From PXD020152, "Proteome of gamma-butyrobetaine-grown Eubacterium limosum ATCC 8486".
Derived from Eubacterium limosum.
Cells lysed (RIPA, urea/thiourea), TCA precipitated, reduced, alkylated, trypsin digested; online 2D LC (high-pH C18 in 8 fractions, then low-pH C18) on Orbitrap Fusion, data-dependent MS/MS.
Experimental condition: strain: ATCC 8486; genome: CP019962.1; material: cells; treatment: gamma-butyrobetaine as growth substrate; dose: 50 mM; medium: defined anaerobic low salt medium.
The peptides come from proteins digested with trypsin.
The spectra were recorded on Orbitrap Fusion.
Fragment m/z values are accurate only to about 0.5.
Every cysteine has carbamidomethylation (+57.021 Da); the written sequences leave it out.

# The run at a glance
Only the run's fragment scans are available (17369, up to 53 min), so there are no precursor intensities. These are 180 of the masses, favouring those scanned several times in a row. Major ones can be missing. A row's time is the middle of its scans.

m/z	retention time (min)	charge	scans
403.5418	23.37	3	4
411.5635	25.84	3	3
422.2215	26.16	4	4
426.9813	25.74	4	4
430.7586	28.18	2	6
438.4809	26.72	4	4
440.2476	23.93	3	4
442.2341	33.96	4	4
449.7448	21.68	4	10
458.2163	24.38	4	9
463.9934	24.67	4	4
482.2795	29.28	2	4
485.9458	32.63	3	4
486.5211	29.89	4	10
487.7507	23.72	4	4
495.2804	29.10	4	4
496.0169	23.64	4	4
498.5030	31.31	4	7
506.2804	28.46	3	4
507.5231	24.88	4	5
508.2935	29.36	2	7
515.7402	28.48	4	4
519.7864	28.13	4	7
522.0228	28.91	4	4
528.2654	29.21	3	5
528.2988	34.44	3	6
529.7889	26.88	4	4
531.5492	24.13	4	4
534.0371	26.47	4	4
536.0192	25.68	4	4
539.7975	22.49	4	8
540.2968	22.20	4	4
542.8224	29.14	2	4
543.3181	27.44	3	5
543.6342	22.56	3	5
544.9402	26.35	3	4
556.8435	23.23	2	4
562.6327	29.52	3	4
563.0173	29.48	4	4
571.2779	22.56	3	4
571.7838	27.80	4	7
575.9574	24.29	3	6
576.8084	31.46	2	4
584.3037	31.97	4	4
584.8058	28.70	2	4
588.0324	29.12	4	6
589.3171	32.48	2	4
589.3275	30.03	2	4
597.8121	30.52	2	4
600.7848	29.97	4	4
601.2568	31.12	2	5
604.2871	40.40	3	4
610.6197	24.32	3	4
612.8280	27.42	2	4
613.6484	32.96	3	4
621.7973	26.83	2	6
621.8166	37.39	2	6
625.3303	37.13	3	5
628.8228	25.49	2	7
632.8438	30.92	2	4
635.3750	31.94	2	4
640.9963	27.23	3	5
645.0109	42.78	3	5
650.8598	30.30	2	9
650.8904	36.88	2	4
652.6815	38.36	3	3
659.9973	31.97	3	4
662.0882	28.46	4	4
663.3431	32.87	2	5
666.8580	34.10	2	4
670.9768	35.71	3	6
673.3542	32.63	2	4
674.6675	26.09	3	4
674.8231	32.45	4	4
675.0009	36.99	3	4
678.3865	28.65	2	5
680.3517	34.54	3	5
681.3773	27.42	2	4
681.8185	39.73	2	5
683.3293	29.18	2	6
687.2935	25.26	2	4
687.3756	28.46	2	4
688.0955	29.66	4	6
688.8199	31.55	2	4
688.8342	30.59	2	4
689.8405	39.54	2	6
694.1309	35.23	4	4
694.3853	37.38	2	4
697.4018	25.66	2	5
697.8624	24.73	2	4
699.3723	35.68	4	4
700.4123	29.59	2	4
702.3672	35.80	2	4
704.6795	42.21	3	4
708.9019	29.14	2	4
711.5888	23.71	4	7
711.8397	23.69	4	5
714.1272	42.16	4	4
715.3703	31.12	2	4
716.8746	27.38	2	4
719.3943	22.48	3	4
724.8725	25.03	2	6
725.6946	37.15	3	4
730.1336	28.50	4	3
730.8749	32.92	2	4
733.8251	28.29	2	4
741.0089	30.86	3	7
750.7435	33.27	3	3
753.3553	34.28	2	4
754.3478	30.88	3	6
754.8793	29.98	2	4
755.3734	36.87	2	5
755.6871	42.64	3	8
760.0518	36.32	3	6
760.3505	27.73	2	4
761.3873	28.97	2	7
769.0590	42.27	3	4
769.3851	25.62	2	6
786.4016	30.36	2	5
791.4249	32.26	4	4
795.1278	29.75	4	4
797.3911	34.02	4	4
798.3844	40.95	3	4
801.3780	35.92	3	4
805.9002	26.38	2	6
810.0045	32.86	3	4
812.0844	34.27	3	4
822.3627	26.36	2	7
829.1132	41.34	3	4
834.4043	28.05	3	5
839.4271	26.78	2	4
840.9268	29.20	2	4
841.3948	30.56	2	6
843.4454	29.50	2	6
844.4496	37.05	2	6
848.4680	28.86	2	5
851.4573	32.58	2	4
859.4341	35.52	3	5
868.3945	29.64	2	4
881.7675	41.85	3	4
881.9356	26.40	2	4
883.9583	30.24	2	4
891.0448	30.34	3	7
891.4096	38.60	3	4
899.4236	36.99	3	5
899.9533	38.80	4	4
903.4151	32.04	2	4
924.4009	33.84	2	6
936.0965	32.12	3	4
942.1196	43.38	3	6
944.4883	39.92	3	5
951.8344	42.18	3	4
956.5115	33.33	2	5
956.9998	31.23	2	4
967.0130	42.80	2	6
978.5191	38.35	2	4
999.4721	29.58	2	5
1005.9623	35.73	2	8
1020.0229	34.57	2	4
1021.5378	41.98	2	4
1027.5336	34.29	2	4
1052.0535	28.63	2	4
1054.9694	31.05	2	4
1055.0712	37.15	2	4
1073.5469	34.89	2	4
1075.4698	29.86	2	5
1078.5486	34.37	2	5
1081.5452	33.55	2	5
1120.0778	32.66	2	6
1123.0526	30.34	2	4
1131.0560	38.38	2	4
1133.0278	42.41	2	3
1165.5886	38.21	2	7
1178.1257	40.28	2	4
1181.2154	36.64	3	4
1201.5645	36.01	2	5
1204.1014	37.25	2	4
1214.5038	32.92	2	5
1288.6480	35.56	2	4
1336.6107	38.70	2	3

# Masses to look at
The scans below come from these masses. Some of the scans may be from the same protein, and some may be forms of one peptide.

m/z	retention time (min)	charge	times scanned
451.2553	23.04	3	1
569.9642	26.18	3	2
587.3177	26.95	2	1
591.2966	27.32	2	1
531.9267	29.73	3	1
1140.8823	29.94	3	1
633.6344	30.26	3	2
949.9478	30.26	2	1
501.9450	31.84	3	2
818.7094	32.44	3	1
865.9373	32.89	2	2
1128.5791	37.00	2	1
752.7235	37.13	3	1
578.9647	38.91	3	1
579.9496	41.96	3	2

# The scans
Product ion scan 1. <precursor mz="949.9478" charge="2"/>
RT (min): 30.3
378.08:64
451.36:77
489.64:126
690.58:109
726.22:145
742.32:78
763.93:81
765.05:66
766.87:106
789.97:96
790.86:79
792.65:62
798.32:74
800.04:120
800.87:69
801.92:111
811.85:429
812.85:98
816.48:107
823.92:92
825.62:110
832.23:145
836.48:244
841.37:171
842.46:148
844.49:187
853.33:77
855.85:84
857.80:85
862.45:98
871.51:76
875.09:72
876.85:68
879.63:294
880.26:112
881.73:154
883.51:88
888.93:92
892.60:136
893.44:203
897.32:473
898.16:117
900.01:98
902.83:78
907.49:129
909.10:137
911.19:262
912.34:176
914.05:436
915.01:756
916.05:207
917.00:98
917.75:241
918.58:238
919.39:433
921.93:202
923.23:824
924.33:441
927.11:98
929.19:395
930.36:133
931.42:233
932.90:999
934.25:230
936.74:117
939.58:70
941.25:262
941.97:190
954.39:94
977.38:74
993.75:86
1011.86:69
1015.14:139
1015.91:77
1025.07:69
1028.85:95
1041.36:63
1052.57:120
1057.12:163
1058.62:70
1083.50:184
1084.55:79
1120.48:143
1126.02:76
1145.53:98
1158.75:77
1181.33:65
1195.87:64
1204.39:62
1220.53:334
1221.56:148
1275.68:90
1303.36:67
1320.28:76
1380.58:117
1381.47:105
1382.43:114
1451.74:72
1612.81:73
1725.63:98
Putative peptide: IYGNACHEIFNEYIR (fairly confident, 90%)
What each peak is: 451.36 -> y3 +YIR; 841.37 -> y6 +FNE; 954.39 -> y7 +I; 1083.50 -> y8 +E; 1220.53 -> y9 +H; 1380.58 -> y10 +C; 1451.74 -> y11 +A; 811.85 -> y13++ +GN; 893.44 -> y14++ +Y; 816.48 -> b7; 1058.62 -> b9 +EI; 798.32 -> b7-H2O; 1041.36 -> b9-NH3; 941.25 -> precursor-H2O++; 1084.55 -> y8 isotope; 1221.56 -> y9 isotope; 1381.47 -> y10 isotope

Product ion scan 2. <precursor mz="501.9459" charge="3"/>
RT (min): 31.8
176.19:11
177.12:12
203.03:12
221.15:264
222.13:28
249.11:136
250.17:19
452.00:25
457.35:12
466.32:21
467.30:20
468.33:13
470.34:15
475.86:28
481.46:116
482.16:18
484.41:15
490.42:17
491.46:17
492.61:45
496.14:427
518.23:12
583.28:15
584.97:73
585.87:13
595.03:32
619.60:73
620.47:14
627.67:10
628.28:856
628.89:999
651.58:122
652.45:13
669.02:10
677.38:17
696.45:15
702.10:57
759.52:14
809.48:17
Putative peptide: TFSYPVLLLHGEK (confident, 99%)
What each peak is: 584.97 -> y10++; 628.28 -> y11++ +S; 702.10 -> y12++ +F; 249.11 -> b2 +TF; 221.15 -> a2; 496.14 -> precursor-H2O+++

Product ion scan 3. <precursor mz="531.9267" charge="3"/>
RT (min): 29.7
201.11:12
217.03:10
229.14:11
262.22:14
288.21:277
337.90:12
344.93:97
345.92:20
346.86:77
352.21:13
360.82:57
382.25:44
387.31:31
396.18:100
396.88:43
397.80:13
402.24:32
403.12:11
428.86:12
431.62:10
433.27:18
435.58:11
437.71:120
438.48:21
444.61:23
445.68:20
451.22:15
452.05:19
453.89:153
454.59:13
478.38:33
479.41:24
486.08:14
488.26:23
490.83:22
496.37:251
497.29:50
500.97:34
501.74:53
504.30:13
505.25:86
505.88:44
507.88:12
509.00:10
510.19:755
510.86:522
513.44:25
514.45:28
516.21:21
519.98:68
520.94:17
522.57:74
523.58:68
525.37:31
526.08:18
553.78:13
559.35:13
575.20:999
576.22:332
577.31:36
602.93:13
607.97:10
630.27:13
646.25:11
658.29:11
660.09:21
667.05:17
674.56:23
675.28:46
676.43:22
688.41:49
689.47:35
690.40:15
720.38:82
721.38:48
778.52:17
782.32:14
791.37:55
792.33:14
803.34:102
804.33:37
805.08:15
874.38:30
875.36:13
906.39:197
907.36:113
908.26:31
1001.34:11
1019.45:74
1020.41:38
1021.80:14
Putative peptide: DTKDFLADIPSEDK (confident, 99%)
What each peak is: 575.20 -> y5; 288.21 -> y5++; 688.41 -> y6 +I; 344.93 -> y6++; 803.34 -> y7 +D; 402.24 -> y7++; 874.38 -> y8 +A; 437.71 -> y8++; 720.38 -> b6; 791.37 -> b7 +A; 396.18 -> b7++; 906.39 -> b8 +D; 453.89 -> b8++; 1019.45 -> b9 +I; 510.19 -> b9++; 576.22 -> y5 isotope; 721.38 -> b6 isotope; 792.33 -> b7 isotope; 804.33 -> y7 isotope; 875.36 -> y8 isotope; 907.36 -> b8 isotope; 1020.41 -> b9 isotope

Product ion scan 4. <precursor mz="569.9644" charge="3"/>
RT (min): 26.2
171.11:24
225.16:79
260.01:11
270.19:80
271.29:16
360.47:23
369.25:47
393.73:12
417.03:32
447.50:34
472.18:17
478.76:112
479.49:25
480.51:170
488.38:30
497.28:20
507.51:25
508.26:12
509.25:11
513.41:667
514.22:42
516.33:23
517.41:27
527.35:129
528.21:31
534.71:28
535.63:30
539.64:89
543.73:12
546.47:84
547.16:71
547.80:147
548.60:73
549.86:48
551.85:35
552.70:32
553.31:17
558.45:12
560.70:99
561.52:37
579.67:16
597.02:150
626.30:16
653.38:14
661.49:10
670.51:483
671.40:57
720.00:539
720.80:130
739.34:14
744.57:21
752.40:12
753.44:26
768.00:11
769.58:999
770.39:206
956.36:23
Putative peptide: AVVVFVHGLCEHQGR (confident, 99%)
What each peak is: 956.36 -> y8; 478.76 -> y8++; 547.16 -> y9++ +H; 597.02 -> y10++ +V; 670.51 -> y11++ +F; 720.00 -> y12++ +V; 480.51 -> y12+++; 769.58 -> y13++ +V; 513.41 -> y13+++; 546.47 -> y14+++ +V; 171.11 -> b2 +AV; 270.19 -> b3 +V; 369.25 -> b4 +V; 516.33 -> b5 +F; 752.40 -> b7 +VH

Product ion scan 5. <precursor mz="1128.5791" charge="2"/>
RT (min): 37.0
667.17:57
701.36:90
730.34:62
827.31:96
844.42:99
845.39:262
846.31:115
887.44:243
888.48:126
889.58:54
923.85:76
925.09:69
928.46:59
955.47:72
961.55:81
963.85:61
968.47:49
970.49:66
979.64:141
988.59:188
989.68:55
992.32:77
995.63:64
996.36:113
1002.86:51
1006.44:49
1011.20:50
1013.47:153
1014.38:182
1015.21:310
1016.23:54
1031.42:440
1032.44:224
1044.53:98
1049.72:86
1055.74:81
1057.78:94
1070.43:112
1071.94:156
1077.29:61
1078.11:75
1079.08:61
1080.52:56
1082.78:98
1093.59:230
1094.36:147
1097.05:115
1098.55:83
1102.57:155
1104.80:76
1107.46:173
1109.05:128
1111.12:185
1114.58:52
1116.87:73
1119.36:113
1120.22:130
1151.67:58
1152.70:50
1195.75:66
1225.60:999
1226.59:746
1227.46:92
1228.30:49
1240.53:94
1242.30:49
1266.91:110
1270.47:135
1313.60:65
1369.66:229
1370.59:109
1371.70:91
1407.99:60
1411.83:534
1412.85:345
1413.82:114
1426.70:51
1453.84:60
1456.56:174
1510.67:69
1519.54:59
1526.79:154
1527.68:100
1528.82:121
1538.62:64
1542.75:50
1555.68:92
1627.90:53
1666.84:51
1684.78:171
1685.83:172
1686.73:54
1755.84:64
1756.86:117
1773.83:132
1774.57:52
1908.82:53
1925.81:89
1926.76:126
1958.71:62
Putative peptide: NIASDAGTDWPQLSVEQIIAK (confident, 99%)
What each peak is: 701.36 -> y6; 887.44 -> y8 +SV; 1225.60 -> y11 +PQL; 1411.83 -> y12 +W; 1526.79 -> y13 +D; 1627.90 -> y14 +T; 1755.84 -> y16 +AG; 979.64 -> y18++ +SD; 1015.21 -> y19++ +A; 730.34 -> b8; 845.39 -> b9 +D; 1031.42 -> b10 +W; 1369.66 -> b13 +PQL; 1456.56 -> b14 +S; 1555.68 -> b15 +V; 1925.81 -> b18 +EQI; 827.31 -> b9-H2O; 1013.47 -> b10-H2O; 1014.38 -> b10-NH3; 1538.62 -> b15-NH3; 1908.82 -> b18-NH3; 1684.78 -> b16 or y15; 1119.36 -> precursor-H2O++; 846.31 -> b9 isotope; 888.48 -> y8 isotope; 1032.44 -> b10 isotope; 1226.59 -> y11 isotope; 1370.59 -> b13 isotope; 1412.85 -> y12 isotope; 1527.68 -> y13 isotope; 1926.76 -> b18 isotope

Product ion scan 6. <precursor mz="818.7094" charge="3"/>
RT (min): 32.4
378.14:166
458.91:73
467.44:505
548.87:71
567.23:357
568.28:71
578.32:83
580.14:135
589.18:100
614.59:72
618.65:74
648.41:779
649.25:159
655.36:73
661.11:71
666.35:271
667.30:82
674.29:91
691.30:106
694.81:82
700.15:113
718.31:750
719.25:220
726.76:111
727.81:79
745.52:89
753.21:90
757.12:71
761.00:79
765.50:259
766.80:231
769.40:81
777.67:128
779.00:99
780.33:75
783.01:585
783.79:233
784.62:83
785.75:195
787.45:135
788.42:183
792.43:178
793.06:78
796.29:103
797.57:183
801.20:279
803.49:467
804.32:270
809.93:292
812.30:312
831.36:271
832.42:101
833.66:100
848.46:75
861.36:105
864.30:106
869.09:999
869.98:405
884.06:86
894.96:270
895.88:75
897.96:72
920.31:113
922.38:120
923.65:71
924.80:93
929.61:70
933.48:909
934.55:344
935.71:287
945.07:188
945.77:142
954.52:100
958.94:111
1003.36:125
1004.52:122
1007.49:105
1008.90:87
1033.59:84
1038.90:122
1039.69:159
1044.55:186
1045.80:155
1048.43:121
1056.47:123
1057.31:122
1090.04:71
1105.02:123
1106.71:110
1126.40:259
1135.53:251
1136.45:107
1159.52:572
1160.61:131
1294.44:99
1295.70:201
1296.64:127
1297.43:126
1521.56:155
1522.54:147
Putative peptide: TEFPNELGDGVCSDPAVVEAYGK (confident, 99%)
What each peak is: 567.23 -> y5; 666.35 -> y6 +V; 765.50 -> y7 +V; 933.48 -> y9 +PA; 467.44 -> y9++; 1048.43 -> y10 +D; 1135.53 -> y11 +S; 1295.70 -> y12 +C; 648.41 -> y12++; 812.30 -> y16++; 869.09 -> y17++ +L; 1038.90 -> y20++ +PNE; 378.14 -> b3 +TEF; 589.18 -> b5 +PN; 718.31 -> b6 +E; 831.36 -> b7 +L; 1003.36 -> b9 +GD; 1159.52 -> b11 +GV; 1521.56 -> b14 +CSD; 809.93 -> b15++ +P; 894.96 -> b17++ +AV; 1008.90 -> b19++ +VE; 1044.55 -> b20++ +A; 694.81 -> b13-H2O++; 667.30 -> y6 isotope; 719.25 -> b6 isotope; 832.42 -> b7 isotope; 934.55 -> y9 isotope; 1136.45 -> y11 isotope; 1160.61 -> b11 isotope; 1296.64 -> y12 isotope; 1522.54 -> b14 isotope

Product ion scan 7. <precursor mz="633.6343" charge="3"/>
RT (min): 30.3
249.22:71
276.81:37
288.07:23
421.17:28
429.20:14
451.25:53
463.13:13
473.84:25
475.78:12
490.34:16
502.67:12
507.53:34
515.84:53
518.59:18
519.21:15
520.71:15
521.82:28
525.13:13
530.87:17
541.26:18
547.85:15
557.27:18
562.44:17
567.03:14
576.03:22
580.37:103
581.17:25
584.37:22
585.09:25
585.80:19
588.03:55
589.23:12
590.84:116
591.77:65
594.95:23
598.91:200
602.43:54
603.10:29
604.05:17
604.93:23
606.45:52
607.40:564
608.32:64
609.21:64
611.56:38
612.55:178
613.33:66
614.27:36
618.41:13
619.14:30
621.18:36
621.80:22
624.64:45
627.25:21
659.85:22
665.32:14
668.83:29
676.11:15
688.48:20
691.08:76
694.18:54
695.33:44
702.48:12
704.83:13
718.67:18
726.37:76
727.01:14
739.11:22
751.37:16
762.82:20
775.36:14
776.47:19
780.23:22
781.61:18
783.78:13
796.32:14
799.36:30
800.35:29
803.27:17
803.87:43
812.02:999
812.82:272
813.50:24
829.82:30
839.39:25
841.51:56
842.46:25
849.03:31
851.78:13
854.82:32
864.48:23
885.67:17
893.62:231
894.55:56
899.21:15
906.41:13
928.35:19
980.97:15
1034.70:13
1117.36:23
Same neutral mass as scan 1, in a different charge state and at about the same time. Recurring here: that scan's y3, y6, y13++ and y14++.
Putative peptide: IYGNACHEIFNEYIR (confident, 99%)
What each peak is: 451.25 -> y3 +YIR; 580.37 -> y4 +E; 841.51 -> y6 +FN; 691.08 -> y10++; 726.37 -> y11++ +A; 812.02 -> y13++ +GN; 893.62 -> y14++ +Y; 249.22 -> a2; 581.17 -> y4 isotope; 842.46 -> y6 isotope

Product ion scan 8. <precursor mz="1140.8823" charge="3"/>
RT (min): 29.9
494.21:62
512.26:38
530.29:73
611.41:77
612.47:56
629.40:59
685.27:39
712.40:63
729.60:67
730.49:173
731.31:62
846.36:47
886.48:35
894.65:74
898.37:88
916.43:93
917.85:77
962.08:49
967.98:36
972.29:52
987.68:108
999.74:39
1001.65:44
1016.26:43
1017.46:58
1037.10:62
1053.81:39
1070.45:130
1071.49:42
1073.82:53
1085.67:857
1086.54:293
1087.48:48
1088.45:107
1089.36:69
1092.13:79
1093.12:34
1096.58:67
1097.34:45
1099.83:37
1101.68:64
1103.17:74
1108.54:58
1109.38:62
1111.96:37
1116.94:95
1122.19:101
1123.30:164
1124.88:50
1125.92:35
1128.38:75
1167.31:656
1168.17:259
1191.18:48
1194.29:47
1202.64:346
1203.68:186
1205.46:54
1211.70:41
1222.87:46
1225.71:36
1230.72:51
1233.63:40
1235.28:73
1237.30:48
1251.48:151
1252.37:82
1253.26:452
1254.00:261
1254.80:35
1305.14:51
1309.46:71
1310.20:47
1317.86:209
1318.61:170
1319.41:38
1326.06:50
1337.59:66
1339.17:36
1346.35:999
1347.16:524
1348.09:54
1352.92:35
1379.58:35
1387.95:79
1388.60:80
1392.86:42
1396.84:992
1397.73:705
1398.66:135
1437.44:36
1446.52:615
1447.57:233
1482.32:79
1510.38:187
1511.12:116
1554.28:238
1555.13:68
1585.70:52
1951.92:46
Putative peptide: GGEASGAVTGETAYPVSVSDDLGNNVEIEKEPTK (fairly confident, 90%)
What each peak is: 1585.70 -> y14; 987.68 -> y18++; 1037.10 -> y19++ +V; 1085.67 -> y20++ +P; 1167.31 -> y21++ +Y; 1202.64 -> y22++ +A; 1253.26 -> y23++ +T; 1317.86 -> y24++ +E; 1346.35 -> y25++ +G; 1396.84 -> y26++ +T; 1446.52 -> y27++ +V; 1510.38 -> y29++ +GA; 1122.19 -> y33+++; 530.29 -> b7; 629.40 -> b8 +V; 730.49 -> b9 +T; 916.43 -> b11 +GE; 1017.46 -> b12 +T; 1088.45 -> b13 +A; 1251.48 -> b14 +Y; 898.37 -> b11-H2O; 1070.45 -> b13-H2O; 1071.49 -> b13-H2O isotope; 1089.36 -> b13 isotope; 1252.37 -> b14 isotope

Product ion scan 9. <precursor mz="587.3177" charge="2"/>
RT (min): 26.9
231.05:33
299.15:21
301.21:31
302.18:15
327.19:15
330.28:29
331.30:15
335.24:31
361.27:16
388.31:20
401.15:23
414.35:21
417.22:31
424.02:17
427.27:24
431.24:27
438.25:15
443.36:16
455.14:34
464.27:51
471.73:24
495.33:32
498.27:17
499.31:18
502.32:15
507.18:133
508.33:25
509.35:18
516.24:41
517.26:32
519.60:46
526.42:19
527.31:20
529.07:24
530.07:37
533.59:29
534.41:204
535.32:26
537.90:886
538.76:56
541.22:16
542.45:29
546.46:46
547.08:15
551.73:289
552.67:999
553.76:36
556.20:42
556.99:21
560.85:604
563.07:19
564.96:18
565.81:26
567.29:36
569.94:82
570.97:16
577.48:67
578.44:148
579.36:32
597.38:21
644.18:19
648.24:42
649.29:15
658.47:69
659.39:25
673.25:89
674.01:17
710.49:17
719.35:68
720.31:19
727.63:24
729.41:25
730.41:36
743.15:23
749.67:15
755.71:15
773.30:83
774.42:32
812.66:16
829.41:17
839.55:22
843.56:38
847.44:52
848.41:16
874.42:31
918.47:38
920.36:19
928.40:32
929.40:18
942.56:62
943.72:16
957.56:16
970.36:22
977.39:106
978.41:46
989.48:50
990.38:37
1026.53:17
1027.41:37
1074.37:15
Putative peptide: VPGFDQVNAVK (confident, 99%)
What each peak is: 431.24 -> y4; 658.47 -> y6 +QV; 773.30 -> y7 +D; 977.39 -> y9 +GF; 537.90 -> y10++ +P; 401.15 -> b4; 516.24 -> b5 +D; 928.40 -> b9; 1027.41 -> b10 +V; 299.15 -> y3-H2O; 578.44 -> precursor-H2O++; 659.39 -> y6 isotope; 774.42 -> y7 isotope; 929.40 -> b9 isotope; 978.41 -> y9 isotope

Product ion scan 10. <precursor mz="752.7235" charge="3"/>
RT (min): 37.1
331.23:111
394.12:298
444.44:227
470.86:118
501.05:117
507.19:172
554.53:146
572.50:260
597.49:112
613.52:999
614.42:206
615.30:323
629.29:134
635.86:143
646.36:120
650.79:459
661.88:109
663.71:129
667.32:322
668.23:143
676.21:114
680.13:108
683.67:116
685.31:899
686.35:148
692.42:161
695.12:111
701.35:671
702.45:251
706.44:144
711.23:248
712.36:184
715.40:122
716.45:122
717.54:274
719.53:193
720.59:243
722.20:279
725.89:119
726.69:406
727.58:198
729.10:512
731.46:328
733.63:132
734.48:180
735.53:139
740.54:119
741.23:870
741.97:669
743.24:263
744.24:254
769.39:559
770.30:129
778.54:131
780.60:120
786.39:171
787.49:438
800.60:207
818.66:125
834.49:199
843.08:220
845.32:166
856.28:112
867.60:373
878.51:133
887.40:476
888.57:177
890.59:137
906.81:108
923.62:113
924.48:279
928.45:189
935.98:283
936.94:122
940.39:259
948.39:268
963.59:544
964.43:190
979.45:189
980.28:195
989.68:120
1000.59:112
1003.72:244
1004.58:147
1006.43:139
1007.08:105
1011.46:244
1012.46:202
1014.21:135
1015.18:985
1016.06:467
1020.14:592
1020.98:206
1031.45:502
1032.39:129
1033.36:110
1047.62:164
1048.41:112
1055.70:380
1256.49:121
The same neutral mass as scan 5, at another charge and at about the same time. Shared peaks include scan 5's b9, b10, y6, y8, y18++ and y19++.
Putative peptide: NIASDAGTDWPQLSVEQIIAK (confident, 99%)
What each peak is: 331.23 -> y3 +IAK; 701.35 -> y6 +EQI; 800.60 -> y7 +V; 887.40 -> y8 +S; 1000.59 -> y9 +L; 613.52 -> y11++ +PQ; 706.44 -> y12++ +W; 878.51 -> y16++; 935.98 -> y17++ +D; 979.45 -> y18++ +S; 1015.18 -> y19++ +A; 629.29 -> b7; 845.32 -> b9 +TD; 1031.45 -> b10 +W; 1256.49 -> b12 +PQ; 685.31 -> b13++ +L; 729.10 -> b14++ +S; 778.54 -> b15++ +V; 906.81 -> b17++ +EQ; 963.59 -> b18++ +I; 1020.14 -> b19++ +I; 1055.70 -> b20++ +A; 769.39 -> b15-H2O++; 444.44 -> y4 or y8++; 501.05 -> b5 or y9++; 843.08 -> y15++ or b16++; 702.45 -> y6 isotope; 888.57 -> y8 isotope; 1032.39 -> b10 isotope

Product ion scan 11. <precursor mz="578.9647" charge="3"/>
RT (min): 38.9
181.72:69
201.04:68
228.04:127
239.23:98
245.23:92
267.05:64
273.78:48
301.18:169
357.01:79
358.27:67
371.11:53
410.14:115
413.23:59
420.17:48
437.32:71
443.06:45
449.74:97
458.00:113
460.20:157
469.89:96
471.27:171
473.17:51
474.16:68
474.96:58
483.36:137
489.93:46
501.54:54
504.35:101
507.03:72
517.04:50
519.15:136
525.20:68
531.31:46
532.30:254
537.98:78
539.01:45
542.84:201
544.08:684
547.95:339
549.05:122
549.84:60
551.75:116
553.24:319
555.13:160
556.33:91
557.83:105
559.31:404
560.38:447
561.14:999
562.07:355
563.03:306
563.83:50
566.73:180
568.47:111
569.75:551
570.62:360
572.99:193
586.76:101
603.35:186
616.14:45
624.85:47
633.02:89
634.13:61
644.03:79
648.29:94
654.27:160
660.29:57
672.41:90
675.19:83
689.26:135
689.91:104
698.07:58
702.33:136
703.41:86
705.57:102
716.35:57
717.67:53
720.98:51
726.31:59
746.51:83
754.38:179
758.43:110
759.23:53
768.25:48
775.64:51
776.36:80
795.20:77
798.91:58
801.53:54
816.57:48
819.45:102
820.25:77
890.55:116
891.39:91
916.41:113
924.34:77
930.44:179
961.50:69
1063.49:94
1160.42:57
Putative peptide: DEIIDDTNFIVELAK (confident, 99%)
What each peak is: 460.20 -> y4; 559.31 -> y5 +V; 672.41 -> y6 +I; 819.45 -> y7 +F; 410.14 -> y7++; 633.02 -> y11++; 689.26 -> y12++ +I; 245.23 -> b2 +DE; 358.27 -> b3 +I; 471.27 -> b4 +I; 916.41 -> b8; 1063.49 -> b9 +F; 532.30 -> b9++; 449.74 -> b8-H2O++; 572.99 -> precursor-H2O+++

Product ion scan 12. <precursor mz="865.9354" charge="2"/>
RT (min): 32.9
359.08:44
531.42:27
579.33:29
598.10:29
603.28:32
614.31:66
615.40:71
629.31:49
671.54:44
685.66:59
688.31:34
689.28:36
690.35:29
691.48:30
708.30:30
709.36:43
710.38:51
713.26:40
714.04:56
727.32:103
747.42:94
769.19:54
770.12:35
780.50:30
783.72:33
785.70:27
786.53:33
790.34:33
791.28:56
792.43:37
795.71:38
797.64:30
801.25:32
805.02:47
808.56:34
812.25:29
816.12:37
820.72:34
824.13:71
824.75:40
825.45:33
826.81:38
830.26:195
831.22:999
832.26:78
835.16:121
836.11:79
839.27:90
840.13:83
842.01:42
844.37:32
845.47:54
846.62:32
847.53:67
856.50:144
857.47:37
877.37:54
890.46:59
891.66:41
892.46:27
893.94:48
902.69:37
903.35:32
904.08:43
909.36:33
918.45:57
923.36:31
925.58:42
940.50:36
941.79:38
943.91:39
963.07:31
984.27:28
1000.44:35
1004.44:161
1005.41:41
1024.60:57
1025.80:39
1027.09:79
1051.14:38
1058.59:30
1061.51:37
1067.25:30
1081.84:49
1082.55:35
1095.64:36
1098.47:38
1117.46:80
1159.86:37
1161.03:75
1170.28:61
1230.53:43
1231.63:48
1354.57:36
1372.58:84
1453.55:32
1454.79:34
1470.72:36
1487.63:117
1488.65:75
Putative peptide: DNTGLIINVDM[+15.9949]GLDPK (confident, 99%)
What each peak is: 359.08 -> y3 +DPK; 791.28 -> y7; 1004.44 -> y9 +NV; 1117.46 -> y10 +I; 1230.53 -> y11 +I; 614.31 -> b6; 727.32 -> b7 +I; 940.50 -> b9 +NV; 1372.58 -> b13; 1487.63 -> b14 +D; 709.36 -> b7-H2O; 710.38 -> b7-NH3; 1354.57 -> b13-H2O; 1005.41 -> y9 isotope; 1488.65 -> b14 isotope

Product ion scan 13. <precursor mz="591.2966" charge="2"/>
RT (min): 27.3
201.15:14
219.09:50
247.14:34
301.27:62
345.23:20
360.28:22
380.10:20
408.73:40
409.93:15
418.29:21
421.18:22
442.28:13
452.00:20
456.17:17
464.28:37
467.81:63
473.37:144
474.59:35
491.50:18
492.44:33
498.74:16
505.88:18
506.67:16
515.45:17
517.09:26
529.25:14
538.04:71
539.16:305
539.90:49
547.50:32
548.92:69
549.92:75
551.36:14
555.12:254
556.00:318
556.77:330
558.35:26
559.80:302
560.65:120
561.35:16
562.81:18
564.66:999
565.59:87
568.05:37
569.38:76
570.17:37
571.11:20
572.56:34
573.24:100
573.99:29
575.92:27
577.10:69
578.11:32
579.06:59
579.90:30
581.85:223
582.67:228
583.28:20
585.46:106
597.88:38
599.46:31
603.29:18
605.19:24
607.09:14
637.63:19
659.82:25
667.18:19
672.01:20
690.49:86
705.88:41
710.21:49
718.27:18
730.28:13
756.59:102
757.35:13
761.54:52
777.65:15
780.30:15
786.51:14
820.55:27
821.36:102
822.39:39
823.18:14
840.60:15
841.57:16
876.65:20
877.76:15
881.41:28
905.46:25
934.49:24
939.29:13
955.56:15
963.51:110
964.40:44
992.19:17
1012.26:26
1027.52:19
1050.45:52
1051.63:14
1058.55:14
Putative peptide: MSSDAILYGPK (fairly confident, 90%)
What each peak is: 301.27 -> y3 +GPK; 464.28 -> y4 +Y; 690.49 -> y6 +IL; 761.54 -> y7 +A; 876.65 -> y8 +D; 963.51 -> y9 +S; 1050.45 -> y10 +S; 219.09 -> b2 +MS; 421.18 -> b4 +SD; 605.19 -> b6 +AI; 881.41 -> b8 +LY; 473.37 -> y9-H2O++; 964.40 -> y9 isotope; 1051.63 -> y10 isotope

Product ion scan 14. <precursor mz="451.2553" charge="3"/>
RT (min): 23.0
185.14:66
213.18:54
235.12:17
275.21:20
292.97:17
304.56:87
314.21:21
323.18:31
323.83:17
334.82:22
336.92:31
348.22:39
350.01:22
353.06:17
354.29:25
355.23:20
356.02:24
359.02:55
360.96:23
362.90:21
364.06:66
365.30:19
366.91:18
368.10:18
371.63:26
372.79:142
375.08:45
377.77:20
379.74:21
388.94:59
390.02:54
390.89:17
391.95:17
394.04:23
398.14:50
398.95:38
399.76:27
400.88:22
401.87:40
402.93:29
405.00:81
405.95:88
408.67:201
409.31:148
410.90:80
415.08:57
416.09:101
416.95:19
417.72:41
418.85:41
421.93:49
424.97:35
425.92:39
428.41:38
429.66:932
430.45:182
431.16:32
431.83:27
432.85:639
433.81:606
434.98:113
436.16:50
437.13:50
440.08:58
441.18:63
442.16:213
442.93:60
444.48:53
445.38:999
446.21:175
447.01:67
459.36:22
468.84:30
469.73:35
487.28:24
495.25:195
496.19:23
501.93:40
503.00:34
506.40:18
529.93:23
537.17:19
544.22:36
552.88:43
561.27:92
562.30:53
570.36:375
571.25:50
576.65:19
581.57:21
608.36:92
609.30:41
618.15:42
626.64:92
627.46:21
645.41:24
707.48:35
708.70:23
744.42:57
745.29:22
Putative peptide: VLHHGTVLFNSK (confident, 99%)
What each peak is: 348.22 -> y3 +NSK; 495.25 -> y4 +F; 608.36 -> y5 +L; 707.48 -> y6 +V; 405.00 -> y7++ +T; 570.36 -> y10++ +HHG; 213.18 -> b2 +VL; 487.28 -> b4 +HH; 544.22 -> b5 +G; 645.41 -> b6 +T; 744.42 -> b7 +V; 372.79 -> b7++; 429.66 -> b8++ +L; 561.27 -> y10-H2O++; 445.38 -> precursor-H2O+++; 496.19 -> y4 isotope; 609.30 -> y5 isotope; 745.29 -> b7 isotope

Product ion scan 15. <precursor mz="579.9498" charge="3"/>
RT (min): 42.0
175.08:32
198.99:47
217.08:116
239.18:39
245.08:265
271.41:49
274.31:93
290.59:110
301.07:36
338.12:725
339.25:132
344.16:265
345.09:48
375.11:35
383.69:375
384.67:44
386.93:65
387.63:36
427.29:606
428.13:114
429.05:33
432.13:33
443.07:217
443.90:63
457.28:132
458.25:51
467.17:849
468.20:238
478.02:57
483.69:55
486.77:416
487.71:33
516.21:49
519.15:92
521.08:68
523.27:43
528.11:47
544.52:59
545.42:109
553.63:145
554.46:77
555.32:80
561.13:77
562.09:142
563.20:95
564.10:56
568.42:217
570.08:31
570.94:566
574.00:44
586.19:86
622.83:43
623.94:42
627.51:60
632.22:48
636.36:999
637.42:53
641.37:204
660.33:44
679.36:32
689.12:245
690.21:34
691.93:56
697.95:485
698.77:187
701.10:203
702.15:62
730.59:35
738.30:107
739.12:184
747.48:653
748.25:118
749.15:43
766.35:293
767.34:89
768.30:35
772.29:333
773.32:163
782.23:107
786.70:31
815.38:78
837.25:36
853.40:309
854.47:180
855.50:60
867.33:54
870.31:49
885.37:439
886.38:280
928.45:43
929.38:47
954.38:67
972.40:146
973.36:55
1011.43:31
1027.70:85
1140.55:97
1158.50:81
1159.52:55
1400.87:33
Putative peptide: DEVIEDALSWIEYR (confident, 99%)
What each peak is: 175.08 -> y1 +R; 338.12 -> y2 +Y; 467.17 -> y3 +E; 290.59 -> y4++ +I; 766.35 -> y5 +W; 383.69 -> y5++; 853.40 -> y6 +S; 427.29 -> y6++; 483.69 -> y7++ +L; 519.15 -> y8++ +A; 641.37 -> y10++ +ED; 697.95 -> y11++ +I; 747.48 -> y12++ +V; 245.08 -> b2 +DE; 344.16 -> b3 +V; 457.28 -> b4 +I; 586.19 -> b5 +E; 772.29 -> b7 +DA; 885.37 -> b8 +L; 443.07 -> b8++; 972.40 -> b9 +S; 486.77 -> b9++; 1158.50 -> b10 +W; 636.36 -> b11++ +I; 782.23 -> b13++ +EY; 738.30 -> y12-H2O++; 867.33 -> b8-H2O; 954.38 -> b9-H2O; 570.94 -> b10-H2O++; 217.08 -> a2; 701.10 -> b12++ or b6; 458.25 -> b4 isotope; 468.20 -> y3 isotope; 767.34 -> y5 isotope; 773.32 -> b7 isotope; 854.47 -> y6 isotope; 886.38 -> b8 isotope; 973.36 -> b9 isotope; 1159.52 -> b10 isotope

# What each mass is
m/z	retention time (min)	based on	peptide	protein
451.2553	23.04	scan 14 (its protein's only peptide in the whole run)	VLHHGTVLFNSK	lipoate--protein ligase (A0AAC9W3P5) (rests on one peptide)
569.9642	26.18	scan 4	AVVVFVHGLCEHQGR	Lysophospholipase (A0AAC9QQZ1)
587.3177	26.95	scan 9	VPGFDQVNAVK	ABC transporter substrate-binding protein (A0AAC9QUW3)
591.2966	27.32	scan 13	MSSDAILYGPK	Transcriptional regulator (A0AAC9QRP2)
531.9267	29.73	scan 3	DTKDFLADIPSEDK	Lysophospholipase (A0AAC9QQZ1)
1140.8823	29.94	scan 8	GGEASGAVTGETAYPVSVSDDLGNNVEIEKEPTK	ABC transporter substrate-binding protein (A0AAC9QUW3)
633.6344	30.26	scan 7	IYGNACHEIFNEYIR	Lysophospholipase (A0AAC9QQZ1)
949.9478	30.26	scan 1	IYGNACHEIFNEYIR	Lysophospholipase (A0AAC9QQZ1)
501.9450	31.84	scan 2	TFSYPVLLLHGEK	Lysophospholipase (A0AAC9QQZ1)
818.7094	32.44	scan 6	TEFPNELGDGVCSDPAVVEAYGK	Lysophospholipase (A0AAC9QQZ1)
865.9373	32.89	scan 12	DNTGLIINVDM[+15.9949]GLDPK	Lysophospholipase (A0AAC9QQZ1)
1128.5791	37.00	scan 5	NIASDAGTDWPQLSVEQIIAK	ABC transporter substrate-binding protein (A0AAC9QUW3)
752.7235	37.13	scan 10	NIASDAGTDWPQLSVEQIIAK	ABC transporter substrate-binding protein (A0AAC9QUW3)
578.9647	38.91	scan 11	DEIIDDTNFIVELAK	Lysophospholipase (A0AAC9QQZ1)
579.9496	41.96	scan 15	DEVIEDALSWIEYR	Lysophospholipase (A0AAC9QQZ1)

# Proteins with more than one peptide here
- Scans 1, 2, 3, 4, 6, 7, 11, 12 and 15: 8 peptides of Lysophospholipase (B2M23_00475, A0AAC9QQZ1). These scans cover residues 27-41, 78-92, 135-173, 201-213, 221-234 and 238-266 of its 268 residues.
- Scans 5, 8, 9 and 10: 3 peptides of ABC transporter substrate-binding protein (B2M23_11460, A0AAC9QUW3). These scans cover residues 32-65, 227-247 and 265-275 of its 316 residues.